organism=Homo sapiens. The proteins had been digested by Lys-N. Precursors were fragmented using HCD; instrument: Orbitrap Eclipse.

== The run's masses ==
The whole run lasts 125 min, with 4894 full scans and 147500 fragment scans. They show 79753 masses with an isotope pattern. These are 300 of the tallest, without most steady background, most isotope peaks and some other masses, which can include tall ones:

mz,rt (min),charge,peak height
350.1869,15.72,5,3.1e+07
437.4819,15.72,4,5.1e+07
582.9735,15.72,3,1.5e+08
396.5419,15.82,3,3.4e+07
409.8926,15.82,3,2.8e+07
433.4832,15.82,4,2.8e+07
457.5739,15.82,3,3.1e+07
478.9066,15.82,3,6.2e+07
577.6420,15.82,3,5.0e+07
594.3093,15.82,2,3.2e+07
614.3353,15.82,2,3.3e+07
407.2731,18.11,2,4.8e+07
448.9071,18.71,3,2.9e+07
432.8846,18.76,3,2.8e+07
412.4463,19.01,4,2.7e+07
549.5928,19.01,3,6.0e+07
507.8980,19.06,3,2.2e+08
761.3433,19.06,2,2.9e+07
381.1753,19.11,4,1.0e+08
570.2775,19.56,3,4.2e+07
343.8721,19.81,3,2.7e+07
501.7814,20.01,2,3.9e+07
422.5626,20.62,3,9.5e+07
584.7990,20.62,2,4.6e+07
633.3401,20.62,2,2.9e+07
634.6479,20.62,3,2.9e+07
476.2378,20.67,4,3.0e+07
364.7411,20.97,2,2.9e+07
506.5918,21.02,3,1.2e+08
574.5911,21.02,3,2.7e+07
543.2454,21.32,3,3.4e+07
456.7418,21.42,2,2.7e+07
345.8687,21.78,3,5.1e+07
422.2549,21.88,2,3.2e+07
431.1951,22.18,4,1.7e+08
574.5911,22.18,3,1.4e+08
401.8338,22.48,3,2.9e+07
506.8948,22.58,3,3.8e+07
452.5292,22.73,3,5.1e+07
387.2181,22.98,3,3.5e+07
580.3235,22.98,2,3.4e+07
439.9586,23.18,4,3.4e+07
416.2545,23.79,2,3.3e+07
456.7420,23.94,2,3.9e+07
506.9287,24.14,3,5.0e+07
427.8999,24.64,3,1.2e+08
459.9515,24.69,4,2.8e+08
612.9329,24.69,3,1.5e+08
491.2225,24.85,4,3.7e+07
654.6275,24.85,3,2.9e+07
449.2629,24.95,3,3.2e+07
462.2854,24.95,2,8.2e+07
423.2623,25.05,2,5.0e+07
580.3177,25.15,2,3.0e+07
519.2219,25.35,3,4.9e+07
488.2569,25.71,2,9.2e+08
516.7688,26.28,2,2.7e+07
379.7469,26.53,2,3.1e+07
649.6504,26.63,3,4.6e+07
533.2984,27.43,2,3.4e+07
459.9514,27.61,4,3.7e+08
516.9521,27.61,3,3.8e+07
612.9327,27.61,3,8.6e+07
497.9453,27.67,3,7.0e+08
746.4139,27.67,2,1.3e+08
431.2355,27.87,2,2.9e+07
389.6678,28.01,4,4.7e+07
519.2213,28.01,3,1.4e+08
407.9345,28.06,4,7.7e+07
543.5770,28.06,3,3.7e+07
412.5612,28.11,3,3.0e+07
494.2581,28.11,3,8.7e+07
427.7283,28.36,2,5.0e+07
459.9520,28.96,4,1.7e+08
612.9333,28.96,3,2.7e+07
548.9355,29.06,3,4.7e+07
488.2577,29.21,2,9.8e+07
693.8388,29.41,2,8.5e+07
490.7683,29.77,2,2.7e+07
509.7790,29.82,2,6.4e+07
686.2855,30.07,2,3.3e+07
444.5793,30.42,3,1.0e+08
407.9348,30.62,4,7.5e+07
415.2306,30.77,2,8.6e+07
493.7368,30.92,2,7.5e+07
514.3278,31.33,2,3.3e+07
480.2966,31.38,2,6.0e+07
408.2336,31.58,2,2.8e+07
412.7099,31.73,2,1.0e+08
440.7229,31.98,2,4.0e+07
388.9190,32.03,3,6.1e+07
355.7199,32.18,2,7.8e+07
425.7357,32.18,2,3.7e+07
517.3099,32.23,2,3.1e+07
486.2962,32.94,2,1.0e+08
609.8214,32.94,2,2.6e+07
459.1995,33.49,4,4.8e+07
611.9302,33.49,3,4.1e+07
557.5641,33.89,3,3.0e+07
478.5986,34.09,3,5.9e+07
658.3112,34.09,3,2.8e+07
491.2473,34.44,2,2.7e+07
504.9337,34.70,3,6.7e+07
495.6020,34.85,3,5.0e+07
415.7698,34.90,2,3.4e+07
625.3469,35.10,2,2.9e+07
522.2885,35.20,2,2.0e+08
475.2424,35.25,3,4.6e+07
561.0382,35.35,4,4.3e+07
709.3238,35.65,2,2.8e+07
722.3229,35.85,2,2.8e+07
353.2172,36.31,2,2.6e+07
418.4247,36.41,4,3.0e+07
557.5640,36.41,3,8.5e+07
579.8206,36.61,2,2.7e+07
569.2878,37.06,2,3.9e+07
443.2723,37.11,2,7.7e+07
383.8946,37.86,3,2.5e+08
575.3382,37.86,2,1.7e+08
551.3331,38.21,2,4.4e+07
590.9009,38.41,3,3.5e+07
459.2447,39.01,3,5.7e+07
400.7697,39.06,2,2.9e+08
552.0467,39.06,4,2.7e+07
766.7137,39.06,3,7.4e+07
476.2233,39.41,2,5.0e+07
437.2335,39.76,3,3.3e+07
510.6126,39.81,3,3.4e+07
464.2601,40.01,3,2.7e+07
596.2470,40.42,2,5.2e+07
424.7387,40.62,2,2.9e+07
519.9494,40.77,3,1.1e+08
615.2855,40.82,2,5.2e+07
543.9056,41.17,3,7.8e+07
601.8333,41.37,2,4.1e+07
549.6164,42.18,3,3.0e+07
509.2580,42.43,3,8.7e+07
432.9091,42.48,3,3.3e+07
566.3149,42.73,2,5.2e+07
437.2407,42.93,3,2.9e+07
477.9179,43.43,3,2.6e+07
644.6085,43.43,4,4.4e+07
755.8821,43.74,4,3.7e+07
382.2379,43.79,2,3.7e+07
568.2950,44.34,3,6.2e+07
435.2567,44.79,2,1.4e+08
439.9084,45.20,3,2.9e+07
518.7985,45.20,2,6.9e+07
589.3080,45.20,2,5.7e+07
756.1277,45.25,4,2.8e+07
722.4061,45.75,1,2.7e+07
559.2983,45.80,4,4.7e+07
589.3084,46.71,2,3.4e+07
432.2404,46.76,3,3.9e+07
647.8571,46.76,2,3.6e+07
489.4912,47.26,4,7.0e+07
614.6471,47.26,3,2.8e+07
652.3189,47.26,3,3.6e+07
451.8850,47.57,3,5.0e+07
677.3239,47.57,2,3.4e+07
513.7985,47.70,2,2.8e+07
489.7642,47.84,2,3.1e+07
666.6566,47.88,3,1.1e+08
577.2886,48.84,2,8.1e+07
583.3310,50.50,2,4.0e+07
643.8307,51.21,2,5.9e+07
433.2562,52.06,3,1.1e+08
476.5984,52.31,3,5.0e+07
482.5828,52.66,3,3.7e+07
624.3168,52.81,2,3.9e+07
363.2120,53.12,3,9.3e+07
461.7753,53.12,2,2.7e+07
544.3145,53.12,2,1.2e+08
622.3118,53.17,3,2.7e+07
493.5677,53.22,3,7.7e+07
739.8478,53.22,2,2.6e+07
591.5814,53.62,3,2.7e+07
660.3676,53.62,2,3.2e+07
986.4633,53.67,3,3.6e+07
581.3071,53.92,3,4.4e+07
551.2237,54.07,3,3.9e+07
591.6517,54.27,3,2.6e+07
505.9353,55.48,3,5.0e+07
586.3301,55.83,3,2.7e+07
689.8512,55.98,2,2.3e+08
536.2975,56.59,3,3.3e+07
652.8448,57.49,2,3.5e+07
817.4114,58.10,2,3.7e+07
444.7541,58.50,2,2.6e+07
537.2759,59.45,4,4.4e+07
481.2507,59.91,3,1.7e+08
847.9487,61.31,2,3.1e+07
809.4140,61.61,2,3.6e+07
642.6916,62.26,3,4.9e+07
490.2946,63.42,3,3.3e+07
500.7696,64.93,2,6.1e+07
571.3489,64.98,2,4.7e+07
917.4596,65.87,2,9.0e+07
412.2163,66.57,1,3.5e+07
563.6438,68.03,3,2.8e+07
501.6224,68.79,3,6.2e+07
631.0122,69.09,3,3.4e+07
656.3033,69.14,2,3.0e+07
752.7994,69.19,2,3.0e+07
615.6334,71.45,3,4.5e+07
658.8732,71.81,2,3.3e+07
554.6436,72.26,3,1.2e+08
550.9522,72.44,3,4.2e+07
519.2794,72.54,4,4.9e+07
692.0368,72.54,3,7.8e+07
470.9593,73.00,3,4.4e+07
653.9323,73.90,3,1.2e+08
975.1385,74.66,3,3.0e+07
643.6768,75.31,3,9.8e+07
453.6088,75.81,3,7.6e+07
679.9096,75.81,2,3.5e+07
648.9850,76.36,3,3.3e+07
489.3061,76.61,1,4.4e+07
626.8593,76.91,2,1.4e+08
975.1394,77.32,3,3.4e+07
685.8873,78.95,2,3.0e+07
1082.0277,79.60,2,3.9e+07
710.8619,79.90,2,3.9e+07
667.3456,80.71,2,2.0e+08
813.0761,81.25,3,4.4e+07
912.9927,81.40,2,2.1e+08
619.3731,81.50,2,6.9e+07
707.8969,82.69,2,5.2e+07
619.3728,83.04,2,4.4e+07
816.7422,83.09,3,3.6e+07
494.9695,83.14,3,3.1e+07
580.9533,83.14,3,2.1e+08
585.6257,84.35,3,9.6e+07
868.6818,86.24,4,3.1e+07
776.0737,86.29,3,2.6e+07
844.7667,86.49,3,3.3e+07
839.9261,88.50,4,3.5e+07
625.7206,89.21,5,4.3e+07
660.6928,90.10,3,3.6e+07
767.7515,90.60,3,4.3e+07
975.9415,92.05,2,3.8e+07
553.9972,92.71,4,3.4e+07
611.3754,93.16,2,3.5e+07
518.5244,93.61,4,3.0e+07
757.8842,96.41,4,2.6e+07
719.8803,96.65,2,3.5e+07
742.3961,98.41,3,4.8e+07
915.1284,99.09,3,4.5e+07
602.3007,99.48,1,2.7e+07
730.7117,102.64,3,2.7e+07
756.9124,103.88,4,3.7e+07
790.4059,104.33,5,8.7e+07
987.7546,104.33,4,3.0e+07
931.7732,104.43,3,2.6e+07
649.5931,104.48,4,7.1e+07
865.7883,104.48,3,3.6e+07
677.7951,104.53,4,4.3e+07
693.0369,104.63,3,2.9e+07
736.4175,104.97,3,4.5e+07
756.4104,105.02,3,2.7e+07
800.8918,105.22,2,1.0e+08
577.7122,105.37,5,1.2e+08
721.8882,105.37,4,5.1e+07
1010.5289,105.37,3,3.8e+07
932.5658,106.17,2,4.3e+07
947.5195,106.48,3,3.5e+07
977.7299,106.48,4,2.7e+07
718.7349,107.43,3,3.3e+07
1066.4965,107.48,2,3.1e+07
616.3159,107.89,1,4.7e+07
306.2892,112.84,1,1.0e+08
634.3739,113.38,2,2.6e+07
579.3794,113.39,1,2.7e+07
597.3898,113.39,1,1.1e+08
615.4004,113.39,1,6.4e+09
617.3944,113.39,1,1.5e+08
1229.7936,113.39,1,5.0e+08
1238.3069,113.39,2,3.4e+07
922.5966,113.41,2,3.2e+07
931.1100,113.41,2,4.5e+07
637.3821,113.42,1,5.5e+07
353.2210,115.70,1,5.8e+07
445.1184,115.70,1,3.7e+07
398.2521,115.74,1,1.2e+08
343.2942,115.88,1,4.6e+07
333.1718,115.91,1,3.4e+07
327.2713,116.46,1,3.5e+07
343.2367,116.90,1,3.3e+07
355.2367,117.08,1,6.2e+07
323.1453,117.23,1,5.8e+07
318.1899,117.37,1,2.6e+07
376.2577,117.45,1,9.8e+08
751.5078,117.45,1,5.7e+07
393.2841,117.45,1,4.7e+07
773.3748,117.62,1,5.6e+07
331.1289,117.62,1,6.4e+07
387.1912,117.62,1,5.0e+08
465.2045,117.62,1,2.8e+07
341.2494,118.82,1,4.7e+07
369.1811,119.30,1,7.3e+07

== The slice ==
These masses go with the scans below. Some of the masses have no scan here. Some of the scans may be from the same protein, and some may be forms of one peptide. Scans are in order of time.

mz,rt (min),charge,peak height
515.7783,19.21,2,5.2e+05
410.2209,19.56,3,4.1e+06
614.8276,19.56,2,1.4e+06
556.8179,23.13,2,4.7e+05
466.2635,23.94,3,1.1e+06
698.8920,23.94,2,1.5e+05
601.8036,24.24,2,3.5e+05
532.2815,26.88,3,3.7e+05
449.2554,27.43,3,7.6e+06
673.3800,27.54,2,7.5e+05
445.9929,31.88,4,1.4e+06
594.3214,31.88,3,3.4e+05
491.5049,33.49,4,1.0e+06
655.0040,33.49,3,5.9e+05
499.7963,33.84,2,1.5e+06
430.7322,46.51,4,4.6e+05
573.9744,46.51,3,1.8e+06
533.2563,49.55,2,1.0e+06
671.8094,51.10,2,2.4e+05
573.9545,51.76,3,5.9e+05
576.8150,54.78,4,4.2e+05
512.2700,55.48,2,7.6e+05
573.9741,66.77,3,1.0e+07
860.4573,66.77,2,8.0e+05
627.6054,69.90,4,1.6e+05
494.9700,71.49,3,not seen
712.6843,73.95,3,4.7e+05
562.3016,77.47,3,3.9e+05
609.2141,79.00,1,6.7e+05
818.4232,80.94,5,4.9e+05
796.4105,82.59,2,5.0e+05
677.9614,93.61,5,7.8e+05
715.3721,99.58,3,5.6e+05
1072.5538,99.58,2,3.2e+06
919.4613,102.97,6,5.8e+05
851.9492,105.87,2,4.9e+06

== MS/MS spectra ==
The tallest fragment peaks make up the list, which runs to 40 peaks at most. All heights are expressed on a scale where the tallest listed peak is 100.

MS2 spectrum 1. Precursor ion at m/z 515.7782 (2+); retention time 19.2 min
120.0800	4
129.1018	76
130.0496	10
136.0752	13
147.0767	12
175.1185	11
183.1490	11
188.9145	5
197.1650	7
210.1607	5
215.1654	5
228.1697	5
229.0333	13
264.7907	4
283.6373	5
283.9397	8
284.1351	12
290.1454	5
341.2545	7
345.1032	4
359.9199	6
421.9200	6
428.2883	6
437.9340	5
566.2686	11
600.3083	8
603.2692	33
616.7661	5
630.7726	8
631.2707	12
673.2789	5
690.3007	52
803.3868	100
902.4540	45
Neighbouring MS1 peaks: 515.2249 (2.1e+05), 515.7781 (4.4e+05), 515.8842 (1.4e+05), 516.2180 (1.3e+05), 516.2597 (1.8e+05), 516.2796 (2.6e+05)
Rank 1: KVISPSEDR - 0.99
Source protein: Protein kinase C alpha type (PRKCA, P17252)
Fragment annotation:
- y1, 175.1185
- b2-H2O, 210.1607
- b2, 228.1697
- y2, 290.1454
- b3, 341.2545
- b4, 428.2883
- y5, 603.2692
- y6-NH3, 673.2789
- y6, 690.3007
- y7, 803.3868
- y8, 902.4540

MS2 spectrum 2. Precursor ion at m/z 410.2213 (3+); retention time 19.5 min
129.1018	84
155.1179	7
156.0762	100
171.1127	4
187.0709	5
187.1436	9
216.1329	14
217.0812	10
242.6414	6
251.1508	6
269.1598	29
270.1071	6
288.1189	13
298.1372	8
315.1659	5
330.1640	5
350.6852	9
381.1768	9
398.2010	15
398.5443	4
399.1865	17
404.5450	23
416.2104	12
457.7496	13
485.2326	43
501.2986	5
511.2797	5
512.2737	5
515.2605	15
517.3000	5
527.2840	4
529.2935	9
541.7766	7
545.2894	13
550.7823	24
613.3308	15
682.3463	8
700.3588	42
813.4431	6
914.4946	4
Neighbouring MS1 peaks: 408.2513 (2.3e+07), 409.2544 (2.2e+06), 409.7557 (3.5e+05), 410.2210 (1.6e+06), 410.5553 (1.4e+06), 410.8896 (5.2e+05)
Rank 1: KADTISKSELH - 0.99
Source protein: Septin-8 (SEPTIN8, Q92599)
Fragment annotation:
- y1, 156.0762
- internal AD, 187.0709
- internal SK, 216.1329
- internal DT, 217.0812
- y2-H2O, 251.1508
- y2, 269.1598
- internal ADT-H2O, 270.1071
- internal ADT, 288.1189
- b3-NH3, 298.1372
- b3, 315.1659
- internal DTI, 330.1640
- y6 2+, 350.6852
- y3, 398.2010
- b4-NH3, 399.1865
- prec-NH3 3+, 404.5450
- b4, 416.2104
- y8 2+, 457.7496
- y4, 485.2326
- a5, 501.2986
- b5-H2O, 511.2797
- b5-NH3, 512.2737
- y9 2+, 515.2605
- b5, 529.2935
- y10-H2O 2+, 541.7766
- y10 2+, 550.7823
- y5, 613.3308
- y6-H2O, 682.3463
- y6, 700.3588
- y7, 813.4431
- y8, 914.4946

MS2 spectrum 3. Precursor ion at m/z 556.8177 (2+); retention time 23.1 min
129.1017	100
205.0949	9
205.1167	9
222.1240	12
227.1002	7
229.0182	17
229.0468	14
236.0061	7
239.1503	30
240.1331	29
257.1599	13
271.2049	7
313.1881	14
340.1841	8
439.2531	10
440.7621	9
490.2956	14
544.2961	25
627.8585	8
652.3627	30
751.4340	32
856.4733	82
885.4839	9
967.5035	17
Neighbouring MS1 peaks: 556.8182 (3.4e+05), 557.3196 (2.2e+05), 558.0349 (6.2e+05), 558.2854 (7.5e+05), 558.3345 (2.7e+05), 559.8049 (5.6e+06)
Rank 1: KQPSKPEIVS - 0.90
Source protein: CD166 antigen (ALCAM, Q13740)
Fragment annotation:
- y2, 205.1167
- b2-H2O, 239.1503
- b2-NH3, 240.1331
- b2, 257.1599
- internal PSK, 313.1881
- internal PEI, 340.1841
- internal PEIV, 439.2531
- y5, 544.2961
- internal PSKPEI, 652.3627
- y8, 856.4733
- y9-NH3, 967.5035

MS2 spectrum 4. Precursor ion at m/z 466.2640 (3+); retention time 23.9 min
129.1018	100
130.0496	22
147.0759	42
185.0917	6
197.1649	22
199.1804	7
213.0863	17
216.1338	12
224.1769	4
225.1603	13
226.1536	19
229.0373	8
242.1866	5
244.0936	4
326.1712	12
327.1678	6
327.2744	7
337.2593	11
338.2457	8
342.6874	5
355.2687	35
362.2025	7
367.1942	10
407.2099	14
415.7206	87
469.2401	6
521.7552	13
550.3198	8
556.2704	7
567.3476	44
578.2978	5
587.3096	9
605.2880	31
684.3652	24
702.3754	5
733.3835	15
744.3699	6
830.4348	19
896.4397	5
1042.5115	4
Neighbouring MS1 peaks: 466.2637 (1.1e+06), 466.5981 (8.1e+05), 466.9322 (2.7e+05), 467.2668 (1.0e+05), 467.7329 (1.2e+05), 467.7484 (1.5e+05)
Rank 1: KLIPDPKNESKQ - 0.99
Source protein: Protein kinase C alpha type (PRKCA, P17252)
Fragment annotation:
- y1-NH3, 130.0496
- y1, 147.0759
- internal PD-CO, 185.0917
- internal PD, 213.0863
- internal SK, 216.1338
- b2-H2O, 224.1769
- b2-NH3, 225.1603
- internal PK, 226.1536
- b2, 242.1866
- internal NE, 244.0936
- internal IPD, 326.1712
- a3, 327.2744
- b3-H2O, 337.2593
- b3-NH3, 338.2457
- b3, 355.2687
- y3, 362.2025
- y6 2+, 367.1942
- y7-NH3 2+, 407.2099
- y7 2+, 415.7206
- internal PKNE, 469.2401
- y9 2+, 521.7552
- b5-NH3, 550.3198
- internal PKNES, 556.2704
- b5, 567.3476
- y10 2+, 578.2978
- y5, 605.2880
- internal PKNESK, 684.3652
- y6, 733.3835
- y7, 830.4348
- y9, 1042.5115

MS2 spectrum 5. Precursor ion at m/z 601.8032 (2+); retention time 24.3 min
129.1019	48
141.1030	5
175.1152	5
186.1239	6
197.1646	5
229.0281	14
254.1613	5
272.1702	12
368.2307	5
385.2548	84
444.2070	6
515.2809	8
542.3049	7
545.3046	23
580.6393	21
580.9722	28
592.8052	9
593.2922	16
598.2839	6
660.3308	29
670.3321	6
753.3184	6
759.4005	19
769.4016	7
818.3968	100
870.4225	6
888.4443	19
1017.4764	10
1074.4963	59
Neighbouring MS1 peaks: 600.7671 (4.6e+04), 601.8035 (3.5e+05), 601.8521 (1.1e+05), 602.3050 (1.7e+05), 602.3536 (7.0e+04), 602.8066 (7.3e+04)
Rank 1: KGEEVDVARAE - 0.99
Source protein: N(G),N(G)-dimethylarginine dimethylaminohydrolase 1 (DDAH1, O94760)
Fragment annotation:
- b2, 186.1239
- b4, 444.2070
- y5, 545.3046
- prec-H2O 2+, 592.8052
- prec-NH3 2+, 593.2922
- y6, 660.3308
- y7, 759.4005
- y8-H2O, 870.4225
- y8, 888.4443
- y9, 1017.4764
- y10, 1074.4963

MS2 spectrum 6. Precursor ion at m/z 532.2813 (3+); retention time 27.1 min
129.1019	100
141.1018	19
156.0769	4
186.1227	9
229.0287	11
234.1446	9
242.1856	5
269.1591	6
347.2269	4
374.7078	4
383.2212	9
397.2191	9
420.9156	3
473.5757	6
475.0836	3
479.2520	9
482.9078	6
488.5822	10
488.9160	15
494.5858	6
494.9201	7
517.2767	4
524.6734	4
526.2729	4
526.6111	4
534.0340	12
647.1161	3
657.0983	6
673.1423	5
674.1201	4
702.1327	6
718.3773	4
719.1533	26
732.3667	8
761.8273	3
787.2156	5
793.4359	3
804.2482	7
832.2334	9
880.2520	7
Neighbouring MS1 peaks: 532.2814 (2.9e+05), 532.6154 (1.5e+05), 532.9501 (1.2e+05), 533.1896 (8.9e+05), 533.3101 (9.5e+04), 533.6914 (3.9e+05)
Rank 1: KERELHEKFEHL - 0.90
Source protein: Septin-8 (SEPTIN8, Q92599)
Fragment annotation:
- y2, 269.1591
- b6 2+, 397.2191
- b8-NH3 2+, 517.2767
- prec-H2O 3+, 526.2729
- prec-NH3 3+, 526.6111
- b11 2+, 732.3667
- b6, 793.4359

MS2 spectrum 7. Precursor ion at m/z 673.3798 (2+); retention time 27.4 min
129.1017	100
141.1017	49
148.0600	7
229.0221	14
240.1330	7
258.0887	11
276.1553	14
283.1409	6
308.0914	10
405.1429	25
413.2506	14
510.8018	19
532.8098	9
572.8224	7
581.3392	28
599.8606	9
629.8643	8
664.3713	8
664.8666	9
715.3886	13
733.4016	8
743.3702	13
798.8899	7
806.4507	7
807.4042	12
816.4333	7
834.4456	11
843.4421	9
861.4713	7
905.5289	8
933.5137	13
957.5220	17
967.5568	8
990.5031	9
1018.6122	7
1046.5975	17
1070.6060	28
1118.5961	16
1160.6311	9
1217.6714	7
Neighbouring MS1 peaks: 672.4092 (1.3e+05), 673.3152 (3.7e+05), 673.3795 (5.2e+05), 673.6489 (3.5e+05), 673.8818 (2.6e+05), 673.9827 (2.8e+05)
Rank 1: KVKETELELKE - 0.99
Source protein: Septin-8 (SEPTIN8, Q92599)
Fragment annotation:
- y1, 148.0600
- y2, 276.1553
- b10 2+, 599.8606
- prec-H2O 2+, 664.3713
- prec-NH3 2+, 664.8666
- b6, 715.3886
- y6-NH3, 743.3702
- y7-H2O, 843.4421
- y7, 861.4713
- b8, 957.5220
- y8, 990.5031
- b9, 1070.6060
- y9, 1118.5961
- y10, 1217.6714

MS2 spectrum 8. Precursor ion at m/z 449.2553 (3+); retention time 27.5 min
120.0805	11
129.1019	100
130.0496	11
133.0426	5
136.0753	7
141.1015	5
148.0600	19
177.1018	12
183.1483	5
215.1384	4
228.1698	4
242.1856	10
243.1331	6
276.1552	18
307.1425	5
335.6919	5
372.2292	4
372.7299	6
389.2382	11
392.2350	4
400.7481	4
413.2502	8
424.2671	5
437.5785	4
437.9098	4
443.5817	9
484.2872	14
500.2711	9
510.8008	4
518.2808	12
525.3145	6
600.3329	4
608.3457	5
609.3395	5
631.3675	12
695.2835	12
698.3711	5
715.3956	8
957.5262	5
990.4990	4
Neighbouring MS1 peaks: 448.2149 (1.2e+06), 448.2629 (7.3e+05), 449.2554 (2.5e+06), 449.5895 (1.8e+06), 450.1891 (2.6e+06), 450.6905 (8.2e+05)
Same neutral mass as scan 7, in a different charge state and at about the same time. The peaks in common include scan 7's b6, b8, y1, y2 and y8.
Rank 1: KVKETELELKE - 0.99
Source protein: Septin-8 (SEPTIN8, Q92599)
Fragment annotation:
- y1-H2O, 130.0496
- y1, 148.0600
- b2, 228.1698
- y2, 276.1552
- y3, 389.2382
- prec-NH3 3+, 443.5817
- y4-H2O, 500.2711
- y4, 518.2808
- y10-H2O 2+, 600.3329
- y10 2+, 609.3395
- y5, 631.3675
- b6-NH3, 698.3711
- b6, 715.3956
- b8, 957.5262
- y8, 990.4990

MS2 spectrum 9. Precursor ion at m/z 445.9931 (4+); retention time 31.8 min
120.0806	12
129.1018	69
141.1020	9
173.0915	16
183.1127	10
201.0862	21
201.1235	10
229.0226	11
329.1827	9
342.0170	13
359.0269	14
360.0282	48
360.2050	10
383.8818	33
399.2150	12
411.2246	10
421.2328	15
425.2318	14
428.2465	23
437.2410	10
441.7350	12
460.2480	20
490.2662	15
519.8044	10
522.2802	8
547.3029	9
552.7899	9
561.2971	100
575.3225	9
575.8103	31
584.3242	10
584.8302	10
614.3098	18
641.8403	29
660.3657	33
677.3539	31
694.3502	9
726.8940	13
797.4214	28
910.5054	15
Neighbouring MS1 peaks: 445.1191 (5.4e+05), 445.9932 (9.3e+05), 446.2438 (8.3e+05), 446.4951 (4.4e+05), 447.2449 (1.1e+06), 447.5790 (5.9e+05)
Rank 1: KAEVADEKLHVTVRDA - 0.99
Source protein: Protein kinase C alpha type (PRKCA, P17252)
Fragment annotation:
- internal AE-CO, 173.0915
- b2-NH3, 183.1127
- internal AE, 201.0862
- internal VT, 201.1235
- b3, 329.1827
- y7 2+, 399.2150
- b4-NH3, 411.2246
- b4, 428.2465
- prec-NH3 4+, 441.7350
- y4, 460.2480
- y9 2+, 519.8044
- b10-NH3 2+, 552.7899
- y5, 561.2971
- y10-H2O 2+, 575.3225
- y10-NH3 2+, 575.8103
- y10 2+, 584.3242
- y10 2+ isotope, 584.8302
- b6, 614.3098
- y11 2+, 641.8403
- y6, 660.3657
- y12 2+, 677.3539
- y13 2+, 726.8940
- y7, 797.4214
- y8, 910.5054

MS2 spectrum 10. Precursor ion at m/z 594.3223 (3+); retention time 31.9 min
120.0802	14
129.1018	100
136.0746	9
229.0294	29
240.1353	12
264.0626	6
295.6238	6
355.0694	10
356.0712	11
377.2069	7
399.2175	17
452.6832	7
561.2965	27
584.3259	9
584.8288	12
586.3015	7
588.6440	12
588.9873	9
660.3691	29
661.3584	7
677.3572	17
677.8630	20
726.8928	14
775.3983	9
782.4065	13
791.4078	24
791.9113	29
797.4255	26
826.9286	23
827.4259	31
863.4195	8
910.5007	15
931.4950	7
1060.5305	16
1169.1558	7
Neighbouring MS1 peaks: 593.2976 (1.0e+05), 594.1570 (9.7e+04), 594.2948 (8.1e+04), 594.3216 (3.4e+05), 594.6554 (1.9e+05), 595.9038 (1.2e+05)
The same neutral mass as scan 9, in a different charge state and at about the same time. The peaks in common include that scan's y5, y6, y7, y7 2+, y8, y10 2+, y12 2+ and y13 2+.
Rank 1: KAEVADEKLHVTVRDA - 0.99
Source protein: Protein kinase C alpha type (PRKCA, P17252)
Fragment annotation:
- y7 2+, 399.2175
- y5, 561.2965
- y10 2+, 584.3259
- y10 2+ isotope, 584.8288
- prec-NH3 3+, 588.6440
- y6, 660.3691
- b12 2+, 661.3584
- y12 2+, 677.3572
- y12 2+ isotope, 677.8630
- y13 2+, 726.8928
- y14-H2O 2+, 782.4065
- y14 2+, 791.4078
- y14 2+ isotope, 791.9113
- y7, 797.4255
- y15 2+, 826.9286
- y15 2+ isotope, 827.4259
- y8, 910.5007

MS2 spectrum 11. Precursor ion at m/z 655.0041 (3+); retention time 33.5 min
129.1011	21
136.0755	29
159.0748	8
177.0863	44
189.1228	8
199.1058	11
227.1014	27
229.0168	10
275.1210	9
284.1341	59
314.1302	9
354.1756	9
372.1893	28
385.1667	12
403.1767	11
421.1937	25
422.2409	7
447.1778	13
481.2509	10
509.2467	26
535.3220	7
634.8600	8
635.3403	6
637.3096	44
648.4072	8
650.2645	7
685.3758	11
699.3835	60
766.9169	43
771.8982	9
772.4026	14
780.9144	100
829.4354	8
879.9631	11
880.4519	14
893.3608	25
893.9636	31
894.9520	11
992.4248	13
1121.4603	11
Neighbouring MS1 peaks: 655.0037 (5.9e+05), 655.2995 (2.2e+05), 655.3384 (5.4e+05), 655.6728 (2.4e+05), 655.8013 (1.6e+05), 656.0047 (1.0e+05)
Rank 1: KGHVLLHRTPEEYPESA - 0.90
Source protein: N(G),N(G)-dimethylarginine dimethylaminohydrolase 1 (DDAH1, O94760)
Fragment annotation:
- Y immonium, 136.0755
- y2-H2O, 159.0748
- y2, 177.0863
- internal TP, 199.1058
- internal PE, 227.1014
- internal PES, 314.1302
- y4-H2O, 385.1667
- y4, 403.1767
- b4, 422.2409
- b5, 535.3220
- b11 2+, 634.8600
- b6, 648.4072
- b12 2+, 699.3835
- b13-H2O 2+, 771.8982
- b13-NH3 2+, 772.4026
- b13 2+, 780.9144
- b14 2+, 829.4354
- y15-H2O 2+, 880.4519
- b15 2+, 893.9636

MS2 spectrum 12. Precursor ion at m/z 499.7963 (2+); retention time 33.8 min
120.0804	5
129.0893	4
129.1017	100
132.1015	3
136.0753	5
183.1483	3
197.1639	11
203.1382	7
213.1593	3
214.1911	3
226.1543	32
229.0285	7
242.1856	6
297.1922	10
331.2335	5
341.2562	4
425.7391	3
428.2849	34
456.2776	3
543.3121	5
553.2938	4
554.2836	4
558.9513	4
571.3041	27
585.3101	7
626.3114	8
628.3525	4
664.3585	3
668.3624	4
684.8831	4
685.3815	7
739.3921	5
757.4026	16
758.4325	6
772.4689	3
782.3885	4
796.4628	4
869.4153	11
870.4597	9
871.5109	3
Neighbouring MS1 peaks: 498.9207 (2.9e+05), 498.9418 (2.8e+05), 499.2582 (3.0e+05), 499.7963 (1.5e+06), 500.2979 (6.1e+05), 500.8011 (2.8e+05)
Rank 1: KIVDDPKAL - 0.99
Source protein: STE20/SPS1-related proline-alanine-rich protein kinase (STK39, Q9UEW8)
Fragment annotation:
- y1, 132.1015
- y2, 203.1382
- a2, 214.1911
- b2, 242.1856
- internal PKA, 297.1922
- y3, 331.2335
- b3, 341.2562
- b8-NH3 2+, 425.7391
- y4, 428.2849
- b4, 456.2776
- y5, 543.3121
- b5-H2O, 553.2938
- b5-NH3, 554.2836
- b5, 571.3041
- b6, 668.3624
- y7-H2O, 739.3921
- y7, 757.4026
- b7, 796.4628

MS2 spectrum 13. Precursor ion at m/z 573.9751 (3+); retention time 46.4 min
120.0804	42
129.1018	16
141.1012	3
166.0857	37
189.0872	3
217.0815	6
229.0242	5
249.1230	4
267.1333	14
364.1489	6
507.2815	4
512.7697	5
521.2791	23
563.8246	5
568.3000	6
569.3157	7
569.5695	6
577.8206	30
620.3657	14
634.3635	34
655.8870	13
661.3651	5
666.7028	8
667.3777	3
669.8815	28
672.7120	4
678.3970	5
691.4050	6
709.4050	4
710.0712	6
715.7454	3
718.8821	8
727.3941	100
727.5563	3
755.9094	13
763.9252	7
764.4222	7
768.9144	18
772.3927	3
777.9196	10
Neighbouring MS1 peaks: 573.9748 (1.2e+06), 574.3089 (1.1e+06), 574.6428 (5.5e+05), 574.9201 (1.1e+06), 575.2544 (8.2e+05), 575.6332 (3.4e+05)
Rank 1: KRTNQRGAEILADTF - 0.90
Source protein: N(G),N(G)-dimethylarginine dimethylaminohydrolase 1 (DDAH1, O94760)
Fragment annotation:
- F immonium, 120.0804
- y1, 166.0857
- internal DT-CO, 189.0872
- internal DT, 217.0815
- y2-H2O, 249.1230
- y2, 267.1333
- y3-H2O, 364.1489
- b9-NH3 2+, 512.7697
- b9 2+, 521.2791
- prec-NH3 3+, 568.3000
- b10 2+, 577.8206
- b11 2+, 634.3635
- b12 2+, 669.8815
- b13-NH3 2+, 718.8821
- b13 2+, 727.3941
- b14-H2O 2+, 768.9144
- b14 2+, 777.9196

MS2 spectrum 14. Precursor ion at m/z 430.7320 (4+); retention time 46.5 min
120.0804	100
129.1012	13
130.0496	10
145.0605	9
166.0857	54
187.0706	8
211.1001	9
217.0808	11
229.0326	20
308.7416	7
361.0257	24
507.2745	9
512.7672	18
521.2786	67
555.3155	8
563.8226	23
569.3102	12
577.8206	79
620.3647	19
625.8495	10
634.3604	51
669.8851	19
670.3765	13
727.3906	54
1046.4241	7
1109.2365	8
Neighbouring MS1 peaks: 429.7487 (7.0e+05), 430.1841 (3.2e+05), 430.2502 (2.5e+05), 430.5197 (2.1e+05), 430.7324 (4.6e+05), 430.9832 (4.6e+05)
The same neutral mass as scan 13, at another charge and at about the same time. Shared peaks include scan 13's b9 2+, b10 2+, b11 2+, b12 2+, b13 2+ and y1.
Rank 1: KRTNQRGAEILADTF - 0.90
Source protein: N(G),N(G)-dimethylarginine dimethylaminohydrolase 1 (DDAH1, O94760)
Fragment annotation:
- F immonium, 120.0804
- y1, 166.0857
- internal AD, 187.0706
- internal DT, 217.0808
- b9-NH3 2+, 512.7672
- b9 2+, 521.2786
- b10-NH3 2+, 569.3102
- b10 2+, 577.8206
- b11-NH3 2+, 625.8495
- b11 2+, 634.3604
- b12 2+, 669.8851
- b13 2+, 727.3906

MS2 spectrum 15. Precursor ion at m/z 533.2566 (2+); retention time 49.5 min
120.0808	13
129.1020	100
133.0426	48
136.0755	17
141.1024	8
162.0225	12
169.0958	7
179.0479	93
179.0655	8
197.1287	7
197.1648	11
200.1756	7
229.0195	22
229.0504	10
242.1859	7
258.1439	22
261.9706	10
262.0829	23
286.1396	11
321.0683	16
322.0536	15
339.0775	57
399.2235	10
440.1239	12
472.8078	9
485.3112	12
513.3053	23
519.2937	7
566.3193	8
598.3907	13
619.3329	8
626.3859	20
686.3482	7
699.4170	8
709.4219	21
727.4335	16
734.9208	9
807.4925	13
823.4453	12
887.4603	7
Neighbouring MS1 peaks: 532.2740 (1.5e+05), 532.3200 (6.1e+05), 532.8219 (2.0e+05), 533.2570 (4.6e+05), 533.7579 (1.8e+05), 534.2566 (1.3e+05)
Rank 1: KVDGLLTC(+57.02)C(+57.02) - 0.99
Source protein: N(G),N(G)-dimethylarginine dimethylaminohydrolase 1 (DDAH1, O94760)
Fragment annotation:
- C(cam) immonium, 133.0426
- y1, 179.0479
- a2, 200.1756
- internal DGL, 286.1396
- y2-H2O, 321.0683
- y2, 339.0775
- internal DGLL, 399.2235
- y3, 440.1239
- b5, 513.3053
- a6, 598.3907
- b6, 626.3859
- b7-H2O, 709.4219
- b7, 727.4335
- b8, 887.4603

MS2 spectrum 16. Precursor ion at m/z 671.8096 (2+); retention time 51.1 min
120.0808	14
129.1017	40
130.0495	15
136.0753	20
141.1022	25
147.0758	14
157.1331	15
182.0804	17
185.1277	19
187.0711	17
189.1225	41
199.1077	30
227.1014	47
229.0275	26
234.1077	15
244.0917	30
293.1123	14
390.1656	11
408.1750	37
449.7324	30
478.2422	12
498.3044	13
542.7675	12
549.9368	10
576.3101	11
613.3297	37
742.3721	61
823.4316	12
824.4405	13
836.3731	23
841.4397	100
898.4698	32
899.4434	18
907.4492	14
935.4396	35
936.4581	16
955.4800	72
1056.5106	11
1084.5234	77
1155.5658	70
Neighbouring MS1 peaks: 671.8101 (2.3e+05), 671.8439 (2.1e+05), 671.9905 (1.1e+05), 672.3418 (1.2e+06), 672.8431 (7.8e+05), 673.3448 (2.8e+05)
Rank 1: KSVQYDDVPEY - 0.90
Source protein: CD166 antigen (ALCAM, Q13740)
Fragment annotation:
- Y immonium, 136.0753
- y1, 182.0804
- b2-NH3, 199.1077
- y2-H2O, 293.1123
- y3-H2O, 390.1656
- y3, 408.1750
- b7, 836.3731
- a8, 907.4492
- b8, 935.4396

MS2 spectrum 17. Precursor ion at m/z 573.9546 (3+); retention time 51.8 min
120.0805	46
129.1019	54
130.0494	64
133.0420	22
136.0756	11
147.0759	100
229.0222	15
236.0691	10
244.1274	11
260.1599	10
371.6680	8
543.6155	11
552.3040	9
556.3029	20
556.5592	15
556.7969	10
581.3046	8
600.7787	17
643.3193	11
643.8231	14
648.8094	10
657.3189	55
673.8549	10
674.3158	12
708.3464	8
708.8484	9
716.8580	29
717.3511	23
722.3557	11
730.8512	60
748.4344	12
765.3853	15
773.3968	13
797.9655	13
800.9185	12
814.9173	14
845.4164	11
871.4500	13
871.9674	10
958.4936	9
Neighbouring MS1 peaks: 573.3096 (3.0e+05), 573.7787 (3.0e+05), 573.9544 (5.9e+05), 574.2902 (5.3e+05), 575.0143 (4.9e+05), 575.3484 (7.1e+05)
Rank 1: KDSPTQEREELFIQ - 0.90
Source protein: Serine/threonine-protein phosphatase 2A 56 kDa regulatory subunit delta isoform (PPP2R5D, Q14738)
Fragment annotation:
- F immonium, 120.0805
- y1-NH3, 130.0494
- y1, 147.0759
- b2, 244.1274
- y2, 260.1599
- b10 2+, 600.7787
- b11-NH3 2+, 648.8094
- b6, 657.3189
- b12 2+, 730.8512

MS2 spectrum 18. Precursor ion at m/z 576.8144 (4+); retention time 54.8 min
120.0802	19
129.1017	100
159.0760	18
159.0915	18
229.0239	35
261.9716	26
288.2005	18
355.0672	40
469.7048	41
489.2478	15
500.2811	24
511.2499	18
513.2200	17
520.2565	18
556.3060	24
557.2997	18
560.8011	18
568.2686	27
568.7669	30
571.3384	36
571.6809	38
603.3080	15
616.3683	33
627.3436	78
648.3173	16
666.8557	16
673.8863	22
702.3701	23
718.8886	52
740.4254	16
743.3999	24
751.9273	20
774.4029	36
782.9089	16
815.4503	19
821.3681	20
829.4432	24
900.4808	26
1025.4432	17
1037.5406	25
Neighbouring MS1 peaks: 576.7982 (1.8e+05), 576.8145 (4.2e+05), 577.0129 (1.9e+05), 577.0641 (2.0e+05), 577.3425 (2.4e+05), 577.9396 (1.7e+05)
Rank 1: KAAVE(+57.02)ALQSQALHATSQQPLR - 0.35 or none of these - 0.65
Source protein: Septin-8 (SEPTIN8, Q92599), if the peptide is right
Fragment annotation:
- y2, 288.2005
- b5, 556.3060
- b6, 627.3436
- y12-NH3 2+, 666.8557
- y19 3+, 702.3701
- b7, 740.4254
- y14-NH3 2+, 774.4029
- y14 2+, 782.9089
- y7, 829.4432
- y8, 900.4808
- y9, 1037.5406

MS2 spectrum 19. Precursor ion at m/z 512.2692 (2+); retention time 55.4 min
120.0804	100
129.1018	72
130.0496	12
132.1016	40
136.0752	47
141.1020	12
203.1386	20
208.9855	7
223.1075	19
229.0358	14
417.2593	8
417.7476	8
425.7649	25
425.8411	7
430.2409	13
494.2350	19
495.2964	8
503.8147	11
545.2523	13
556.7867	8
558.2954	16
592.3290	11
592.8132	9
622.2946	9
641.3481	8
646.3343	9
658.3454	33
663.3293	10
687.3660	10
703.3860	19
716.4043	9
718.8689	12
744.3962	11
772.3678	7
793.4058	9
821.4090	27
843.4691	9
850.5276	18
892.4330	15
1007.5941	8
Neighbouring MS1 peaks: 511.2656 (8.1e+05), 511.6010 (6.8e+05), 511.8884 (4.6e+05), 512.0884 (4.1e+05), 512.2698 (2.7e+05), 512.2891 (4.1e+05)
Rank 1: KGTEELYAI - 0.99
Source protein: Protein kinase C alpha type (PRKCA, P17252)
Fragment annotation:
- y1, 132.1016
- Y immonium, 136.0752
- y2, 203.1386
- b5, 545.2523
- b6, 658.3454
- a7, 793.4058
- b7, 821.4090
- b8, 892.4330

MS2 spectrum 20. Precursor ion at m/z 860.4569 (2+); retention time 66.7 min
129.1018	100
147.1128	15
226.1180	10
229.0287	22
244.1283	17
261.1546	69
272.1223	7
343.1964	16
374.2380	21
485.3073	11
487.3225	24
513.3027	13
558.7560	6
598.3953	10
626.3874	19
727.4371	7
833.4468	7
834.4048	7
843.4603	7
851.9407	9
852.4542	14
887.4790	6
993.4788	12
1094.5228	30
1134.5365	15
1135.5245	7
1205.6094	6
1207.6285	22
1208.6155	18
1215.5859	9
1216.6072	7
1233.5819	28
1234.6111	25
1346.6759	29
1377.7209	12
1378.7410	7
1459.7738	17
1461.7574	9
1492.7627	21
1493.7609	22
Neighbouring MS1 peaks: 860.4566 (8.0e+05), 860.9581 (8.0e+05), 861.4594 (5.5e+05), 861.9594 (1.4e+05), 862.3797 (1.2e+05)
Compared with scan 15, the neutral mass is about 654.40 Da heavier. The peaks in common include that scan's b5, b6, b7 and b8. Moved by the same mass: that scan's y1 to 833.4468 (y7 here), y2 to 993.4788 (y8 here), y3 to 1094.5228 (y9 here).
Rank 1: KVDGLLTC(+57.02)C(+57.02)SVLINK - 0.99
Source protein: N(G),N(G)-dimethylarginine dimethylaminohydrolase 1 (DDAH1, O94760)
Fragment annotation:
- y1-H2O, 129.1018
- y1, 147.1128
- y2-NH3, 244.1283
- y2, 261.1546
- internal VDG, 272.1223
- b3, 343.1964
- y3, 374.2380
- a5, 485.3073
- y4, 487.3225
- b5, 513.3027
- b10-H2O 2+, 558.7560
- a6, 598.3953
- b6, 626.3874
- b7, 727.4371
- y7, 833.4468
- prec-NH3 2+, 851.9407
- b8, 887.4790
- y8, 993.4788
- y9, 1094.5228
- b10, 1134.5365
- y10, 1207.6285
- b11-H2O, 1215.5859
- b11, 1233.5819
- b12, 1346.6759
- y12, 1377.7209
- b13, 1459.7738
- y13, 1492.7627
- y13 isotope, 1493.7609

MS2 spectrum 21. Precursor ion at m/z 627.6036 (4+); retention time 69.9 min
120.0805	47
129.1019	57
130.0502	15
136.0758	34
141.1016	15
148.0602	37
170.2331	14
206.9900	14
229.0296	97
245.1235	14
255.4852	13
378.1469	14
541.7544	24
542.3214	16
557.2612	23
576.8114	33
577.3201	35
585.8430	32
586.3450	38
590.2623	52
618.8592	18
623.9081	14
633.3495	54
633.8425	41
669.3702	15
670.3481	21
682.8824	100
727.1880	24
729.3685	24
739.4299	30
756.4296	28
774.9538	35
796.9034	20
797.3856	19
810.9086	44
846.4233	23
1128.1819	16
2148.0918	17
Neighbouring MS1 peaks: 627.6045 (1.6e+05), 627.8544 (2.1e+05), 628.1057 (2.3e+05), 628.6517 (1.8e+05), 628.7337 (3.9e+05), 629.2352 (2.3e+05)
Rank 1: KELQRQASPNIVIALAGNKADLAS - 0.90
Source protein: Ras-related protein Rab-5C (RAB5C, P51148)
Fragment annotation:
- b10 2+, 576.8114
- b11 2+, 633.3495
- b12 2+, 682.8824
- b13 2+, 739.4299
- b14 2+, 774.9538
- y9, 846.4233

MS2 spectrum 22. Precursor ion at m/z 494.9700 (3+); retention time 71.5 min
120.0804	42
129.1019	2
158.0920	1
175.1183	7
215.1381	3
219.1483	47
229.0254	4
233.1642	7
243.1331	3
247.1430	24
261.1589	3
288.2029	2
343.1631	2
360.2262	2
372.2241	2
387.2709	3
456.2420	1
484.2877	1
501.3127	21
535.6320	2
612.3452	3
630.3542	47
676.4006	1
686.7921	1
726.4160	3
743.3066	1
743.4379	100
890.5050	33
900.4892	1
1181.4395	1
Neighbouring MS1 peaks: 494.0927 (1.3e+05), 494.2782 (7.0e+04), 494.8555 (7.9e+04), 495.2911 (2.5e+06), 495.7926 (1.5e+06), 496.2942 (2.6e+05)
Rank 1: VSQRLRLEVLNR - 0.85 or none of these - 0.15
Fragment annotation:
- y1-NH3, 158.0920
- y1, 175.1183
- internal LE-CO, 215.1381
- internal LE, 243.1331
- y6 2+, 372.2241
- internal EVLN, 456.2420
- y4-NH3, 484.2877
- y4, 501.3127
- y5-H2O, 612.3452
- y5, 630.3542
- y6-NH3, 726.4160
- y6, 743.4379

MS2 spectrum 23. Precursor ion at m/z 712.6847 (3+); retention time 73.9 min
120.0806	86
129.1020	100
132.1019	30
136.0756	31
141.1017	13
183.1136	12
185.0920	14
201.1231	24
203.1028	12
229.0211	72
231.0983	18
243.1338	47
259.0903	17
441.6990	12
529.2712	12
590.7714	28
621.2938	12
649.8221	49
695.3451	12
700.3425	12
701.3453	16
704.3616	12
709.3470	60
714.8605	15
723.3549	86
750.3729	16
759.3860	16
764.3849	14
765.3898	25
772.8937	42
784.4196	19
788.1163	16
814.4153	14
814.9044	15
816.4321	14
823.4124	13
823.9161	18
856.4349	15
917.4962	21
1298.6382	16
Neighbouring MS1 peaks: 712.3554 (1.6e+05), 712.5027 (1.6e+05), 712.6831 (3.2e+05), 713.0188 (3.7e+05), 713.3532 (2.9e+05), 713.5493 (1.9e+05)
Rank 1: KIVDRIDNDGDGFVTTEEL - 0.90
Source protein: Reticulocalbin-1 (RCN1, Q15293)
Fragment annotation:
- F immonium, 120.0806
- y1, 132.1019
- y2-H2O, 243.1338
- b12 2+, 649.8221
- b13 2+, 723.3549
- b14-NH3 2+, 764.3849
- b14 2+, 772.8937
- b15-H2O 2+, 814.4153
- b15-NH3 2+, 814.9044
- b15 2+, 823.4124
- b15 2+ isotope, 823.9161
- b12, 1298.6382

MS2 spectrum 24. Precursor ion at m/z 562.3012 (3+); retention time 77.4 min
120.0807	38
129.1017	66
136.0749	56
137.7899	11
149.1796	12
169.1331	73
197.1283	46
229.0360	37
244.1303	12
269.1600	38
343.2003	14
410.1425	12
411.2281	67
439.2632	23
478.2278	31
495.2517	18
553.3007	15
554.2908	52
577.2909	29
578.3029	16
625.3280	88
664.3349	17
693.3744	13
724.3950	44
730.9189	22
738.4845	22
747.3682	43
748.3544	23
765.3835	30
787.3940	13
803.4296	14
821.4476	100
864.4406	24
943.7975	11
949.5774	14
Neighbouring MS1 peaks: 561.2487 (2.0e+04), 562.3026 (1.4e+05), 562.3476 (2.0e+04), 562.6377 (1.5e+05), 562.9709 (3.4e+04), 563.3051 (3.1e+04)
Rank 1: KDYAVSTVPVADGLHL - 0.99
Source protein: N(G),N(G)-dimethylarginine dimethylaminohydrolase 1 (DDAH1, O94760)
Fragment annotation:
- Y immonium, 136.0749
- internal VP-CO, 169.1331
- internal VP, 197.1283
- b2, 244.1303
- y2, 269.1600
- y8 2+, 411.2281
- y4, 439.2632
- b4, 478.2278
- y5, 554.2908
- b5, 577.2909
- y6, 625.3280
- y7, 724.3950
- b7-H2O, 747.3682
- b7-NH3, 748.3544
- y8, 821.4476
- b8, 864.4406

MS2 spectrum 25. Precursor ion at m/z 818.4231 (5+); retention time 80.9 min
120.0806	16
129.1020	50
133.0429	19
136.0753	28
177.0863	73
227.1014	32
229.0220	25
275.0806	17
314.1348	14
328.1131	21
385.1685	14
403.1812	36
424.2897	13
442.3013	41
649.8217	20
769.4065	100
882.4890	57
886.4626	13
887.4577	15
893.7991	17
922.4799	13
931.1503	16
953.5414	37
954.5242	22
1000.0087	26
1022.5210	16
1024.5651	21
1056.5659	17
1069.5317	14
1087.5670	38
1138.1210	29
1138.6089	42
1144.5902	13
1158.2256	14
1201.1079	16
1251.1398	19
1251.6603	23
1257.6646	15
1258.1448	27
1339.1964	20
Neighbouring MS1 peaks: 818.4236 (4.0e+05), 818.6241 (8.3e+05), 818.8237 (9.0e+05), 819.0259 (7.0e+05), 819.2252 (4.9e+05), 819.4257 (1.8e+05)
Rank 1: KLTVPDDIAANC(+57.02)IYLNIPNKGHVLLHRTPEEYPESA - 0.90
Source protein: N(G),N(G)-dimethylarginine dimethylaminohydrolase 1 (DDAH1, O94760)
Fragment annotation:
- C(cam) immonium, 133.0429
- Y immonium, 136.0753
- y2, 177.0863
- internal PE, 227.1014
- internal NC(+57.02), 275.0806
- internal PES, 314.1348
- internal PDD, 328.1131
- y4-H2O, 385.1685
- y4, 403.1812
- b4-H2O, 424.2897
- b4, 442.3013
- b12 2+, 649.8217
- b7, 769.4065
- b8, 882.4890
- b10, 1024.5651
- b28 3+, 1056.5659
- y28 3+, 1069.5317
- b11, 1138.6089
- y21 2+, 1201.1079
- y22 2+, 1257.6646
- y23 2+, 1339.1964

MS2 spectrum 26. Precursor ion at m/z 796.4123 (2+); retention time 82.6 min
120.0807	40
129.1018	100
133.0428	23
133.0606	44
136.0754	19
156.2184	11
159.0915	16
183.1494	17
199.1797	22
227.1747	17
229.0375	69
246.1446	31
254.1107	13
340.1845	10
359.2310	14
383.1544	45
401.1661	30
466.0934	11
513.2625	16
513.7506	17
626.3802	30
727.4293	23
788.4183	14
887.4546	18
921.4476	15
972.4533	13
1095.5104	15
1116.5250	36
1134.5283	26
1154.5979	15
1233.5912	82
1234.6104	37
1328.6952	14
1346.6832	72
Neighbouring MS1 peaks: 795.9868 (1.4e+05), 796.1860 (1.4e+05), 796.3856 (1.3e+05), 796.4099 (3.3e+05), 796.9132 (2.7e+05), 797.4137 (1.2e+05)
Compared with scan 20, this peptide measures about 128.09 Da lighter. The peaks in common include that scan's b6, b7, b10, b11 and b12. Shifted by that mass: scan 20's y2 to 133.0606 (y1 here), y3 to 246.1446 (y2 here), y4 to 359.2310 (y3 here).
Rank 1: KVDGLLTC(+57.02)C(+57.02)SVLIN - 0.99
Source protein: N(G),N(G)-dimethylarginine dimethylaminohydrolase 1 (DDAH1, O94760)
Fragment annotation:
- C(cam) immonium, 133.0428
- y1, 133.0606
- internal LL-CO, 199.1797
- internal LL, 227.1747
- y2, 246.1446
- y3, 359.2310
- b6, 626.3802
- b7, 727.4293
- b8, 887.4546
- b10-H2O, 1116.5250
- b10, 1134.5283
- b11, 1233.5912
- b12-H2O, 1328.6952
- b12, 1346.6832

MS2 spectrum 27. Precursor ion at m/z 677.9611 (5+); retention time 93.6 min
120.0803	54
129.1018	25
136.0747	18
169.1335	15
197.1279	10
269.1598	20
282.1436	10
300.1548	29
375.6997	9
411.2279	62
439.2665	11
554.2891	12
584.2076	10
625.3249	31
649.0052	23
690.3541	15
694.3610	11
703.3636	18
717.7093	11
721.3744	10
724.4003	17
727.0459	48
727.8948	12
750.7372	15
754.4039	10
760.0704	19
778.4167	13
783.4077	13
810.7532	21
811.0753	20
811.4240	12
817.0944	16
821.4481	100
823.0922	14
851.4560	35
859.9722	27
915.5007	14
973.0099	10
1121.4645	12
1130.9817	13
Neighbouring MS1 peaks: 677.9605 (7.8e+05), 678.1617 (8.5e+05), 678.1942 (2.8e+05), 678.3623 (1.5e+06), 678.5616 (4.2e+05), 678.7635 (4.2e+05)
Compared with scan 24, this peptide measures about 1700.89 Da heavier. Shared peaks include that scan's y2, y4, y5, y6, y7, y8 and y8 2+.
Rank 1: KRTNQRGAEILADTFKDYAVSTVPVADGLHL - 0.90
Source protein: N(G),N(G)-dimethylarginine dimethylaminohydrolase 1 (DDAH1, O94760)
Fragment annotation:
- F immonium, 120.0803
- Y immonium, 136.0747
- internal VP-CO, 169.1335
- internal VP, 197.1279
- y2, 269.1598
- internal LAD, 300.1548
- y8 2+, 411.2279
- y4, 439.2665
- y5, 554.2891
- y6, 625.3249
- b17 3+, 649.0052
- b18 3+, 703.3636
- y14 2+, 721.3744
- y7, 724.4003
- b19 3+, 727.0459
- b20 3+, 760.0704
- y8, 821.4481
- b15 2+, 851.4560
- b16 2+, 915.5007
- b17 2+, 973.0099

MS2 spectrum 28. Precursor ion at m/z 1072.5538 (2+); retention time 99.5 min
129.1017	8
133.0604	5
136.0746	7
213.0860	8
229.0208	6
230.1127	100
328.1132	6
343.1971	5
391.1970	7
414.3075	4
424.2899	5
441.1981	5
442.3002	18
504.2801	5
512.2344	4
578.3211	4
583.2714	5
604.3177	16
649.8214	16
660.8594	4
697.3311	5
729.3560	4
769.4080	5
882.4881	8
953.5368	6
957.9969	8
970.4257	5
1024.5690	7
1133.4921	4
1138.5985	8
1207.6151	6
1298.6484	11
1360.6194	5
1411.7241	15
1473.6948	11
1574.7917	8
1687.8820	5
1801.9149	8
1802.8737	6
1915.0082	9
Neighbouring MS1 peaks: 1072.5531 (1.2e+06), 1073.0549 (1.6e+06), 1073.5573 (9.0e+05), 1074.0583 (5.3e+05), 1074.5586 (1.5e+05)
Against scan 25, this peptide measures about 1943.99 Da lighter. Shared peaks include scan 25's b4, b7, b8, b10, b11 and b12 2+.
Rank 1: KLTVPDDIAANC(+57.02)IYLNIPN - 0.99
Source protein: N(G),N(G)-dimethylarginine dimethylaminohydrolase 1 (DDAH1, O94760)
Fragment annotation:
- y1, 133.0604
- Y immonium, 136.0746
- y2-NH3, 213.0860
- y2, 230.1127
- internal PDD, 328.1132
- y3, 343.1971
- internal YLN, 391.1970
- a4, 414.3075
- b4-H2O, 424.2899
- internal PDDI, 441.1981
- b4, 442.3002
- b10-NH3 2+, 504.2801
- internal PDDIA, 512.2344
- internal PDDIAA, 583.2714
- b12 2+, 649.8214
- b7, 769.4080
- b8, 882.4881
- b9, 953.5368
- b17 2+, 957.9969
- b10, 1024.5690
- b11, 1138.5985
- b12, 1298.6484
- b13, 1411.7241
- y13-NH3, 1473.6948
- b14, 1574.7917
- b15, 1687.8820
- b16, 1801.9149
- b17, 1915.0082

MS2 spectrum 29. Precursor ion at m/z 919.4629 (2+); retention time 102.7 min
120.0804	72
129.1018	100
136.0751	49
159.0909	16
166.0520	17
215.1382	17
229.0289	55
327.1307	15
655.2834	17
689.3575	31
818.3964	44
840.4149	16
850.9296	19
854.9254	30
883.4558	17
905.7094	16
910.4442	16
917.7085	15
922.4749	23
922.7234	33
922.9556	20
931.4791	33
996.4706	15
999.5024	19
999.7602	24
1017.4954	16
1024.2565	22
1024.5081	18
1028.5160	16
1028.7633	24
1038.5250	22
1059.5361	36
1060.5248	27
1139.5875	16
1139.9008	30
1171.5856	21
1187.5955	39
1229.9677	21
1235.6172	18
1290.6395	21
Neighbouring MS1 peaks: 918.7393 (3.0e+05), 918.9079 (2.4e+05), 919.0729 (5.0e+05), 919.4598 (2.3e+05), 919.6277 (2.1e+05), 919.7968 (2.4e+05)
Rank 1: no peptide assigned

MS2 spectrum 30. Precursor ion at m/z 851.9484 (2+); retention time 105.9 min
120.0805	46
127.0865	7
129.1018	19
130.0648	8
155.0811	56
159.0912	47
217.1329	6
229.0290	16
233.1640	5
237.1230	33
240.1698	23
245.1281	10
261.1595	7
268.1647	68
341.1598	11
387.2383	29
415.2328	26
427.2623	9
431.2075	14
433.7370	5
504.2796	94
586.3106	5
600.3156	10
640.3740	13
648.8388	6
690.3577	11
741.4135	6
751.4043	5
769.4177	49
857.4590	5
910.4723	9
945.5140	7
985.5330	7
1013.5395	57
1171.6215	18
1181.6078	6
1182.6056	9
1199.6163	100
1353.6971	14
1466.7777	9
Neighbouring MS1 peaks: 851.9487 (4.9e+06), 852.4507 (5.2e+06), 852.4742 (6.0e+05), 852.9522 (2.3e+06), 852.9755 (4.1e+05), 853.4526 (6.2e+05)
Rank 1: KAAGVNVEPFWPGLFA - 0.99
Source protein: Large ribosomal subunit protein P1 (RPLP1, P05386)
Fragment annotation:
- F immonium, 120.0805
- internal PG-CO, 127.0865
- internal PG, 155.0811
- W immonium, 159.0912
- internal PF-CO, 217.1329
- internal LF-CO, 233.1640
- y2, 237.1230
- internal PF, 245.1281
- internal LF, 261.1595
- internal PGL, 268.1647
- internal WPG, 341.1598
- internal PGLF, 415.2328
- b5, 427.2623
- internal PFW, 431.2075
- b9 2+, 433.7370
- y5, 504.2796
- b11 2+, 600.3156
- b7, 640.3740
- b12 2+, 648.8388
- y6, 690.3577
- b8-H2O, 751.4043
- b8, 769.4177
- b10, 1013.5395
- a11, 1171.6215
- b11-H2O, 1181.6078
- b11, 1199.6163
- b13, 1353.6971
- b14, 1466.7777

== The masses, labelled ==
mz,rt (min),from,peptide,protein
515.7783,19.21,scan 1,KVISPSEDR,PRKCA
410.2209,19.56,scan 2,KADTISKSELH,SEPTIN8
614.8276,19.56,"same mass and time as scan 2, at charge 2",KADTISKSELH,SEPTIN8
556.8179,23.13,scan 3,KQPSKPEIVS,ALCAM
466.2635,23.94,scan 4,KLIPDPKNESKQ,PRKCA
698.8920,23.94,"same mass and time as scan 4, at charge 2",KLIPDPKNESKQ,PRKCA
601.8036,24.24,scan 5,KGEEVDVARAE,DDAH1
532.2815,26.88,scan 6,KERELHEKFEHL,SEPTIN8
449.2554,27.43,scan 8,KVKETELELKE,SEPTIN8
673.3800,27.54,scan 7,KVKETELELKE,SEPTIN8
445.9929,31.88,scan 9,KAEVADEKLHVTVRDA,PRKCA
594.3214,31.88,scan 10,KAEVADEKLHVTVRDA,PRKCA
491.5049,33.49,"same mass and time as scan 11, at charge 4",KGHVLLHRTPEEYPESA,DDAH1
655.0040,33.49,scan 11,KGHVLLHRTPEEYPESA,DDAH1
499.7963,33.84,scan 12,KIVDDPKAL,STK39
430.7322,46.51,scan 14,KRTNQRGAEILADTF,DDAH1
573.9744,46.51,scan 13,KRTNQRGAEILADTF,DDAH1
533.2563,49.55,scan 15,KVDGLLTC(+57.02)C(+57.02),DDAH1
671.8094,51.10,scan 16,KSVQYDDVPEY,ALCAM
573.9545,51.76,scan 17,KDSPTQEREELFIQ,PPP2R5D
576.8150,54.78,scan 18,KAAVE(+57.02)ALQSQALHATSQQPLR (only a guess),"SEPTIN8, if the peptide is right"
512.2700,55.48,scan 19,KGTEELYAI,PRKCA
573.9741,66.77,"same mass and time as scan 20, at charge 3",KVDGLLTC(+57.02)C(+57.02)SVLINK,DDAH1
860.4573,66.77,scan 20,KVDGLLTC(+57.02)C(+57.02)SVLINK,DDAH1
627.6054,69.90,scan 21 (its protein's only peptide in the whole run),KELQRQASPNIVIALAGNKADLAS,RAB5C (rests on one peptide)
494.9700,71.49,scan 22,VSQRLRLEVLNR,-
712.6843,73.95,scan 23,KIVDRIDNDGDGFVTTEEL,RCN1
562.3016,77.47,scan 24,KDYAVSTVPVADGLHL,DDAH1
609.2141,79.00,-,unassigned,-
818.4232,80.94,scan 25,KLTVPDDIAANC(+57.02)IYLNIPNKGHVLLHRTPEEYPESA,DDAH1
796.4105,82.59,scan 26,KVDGLLTC(+57.02)C(+57.02)SVLIN,DDAH1
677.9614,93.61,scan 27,KRTNQRGAEILADTFKDYAVSTVPVADGLHL,DDAH1
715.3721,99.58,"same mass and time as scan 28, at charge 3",KLTVPDDIAANC(+57.02)IYLNIPN,DDAH1
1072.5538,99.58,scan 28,KLTVPDDIAANC(+57.02)IYLNIPN,DDAH1
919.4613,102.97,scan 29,unassigned,-
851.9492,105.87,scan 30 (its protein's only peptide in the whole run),KAAGVNVEPFWPGLFA,RPLP1 (rests on one peptide)

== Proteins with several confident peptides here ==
- Scans 1, 4, 9, 10 and 19: 4 peptides of Protein kinase C alpha type (PRKCA, P17252). These scans cover residues 165-180, 199-210, 316-324 and 359-367 of its 672 residues.
- Scans 2, 6, 7 and 8: 3 peptides of Septin-8 (SEPTIN8, Q92599). These scans cover residues 187-197 and 351-373 of its 483 residues. Scan 18 may belong here too.
- Scans 3 and 16: 2 peptides of CD166 antigen (ALCAM, Q13740). These scans cover residues 76-86 and 132-141 of its 583 residues.
- Scans 5, 11, 13, 14, 15, 20, 24, 25, 26, 27 and 28: 10 peptides of N(G),N(G)-dimethylarginine dimethylaminohydrolase 1 (DDAH1, O94760). These scans cover residues 34-44, 144-174, 211-246 and 267-281 of its 285 residues.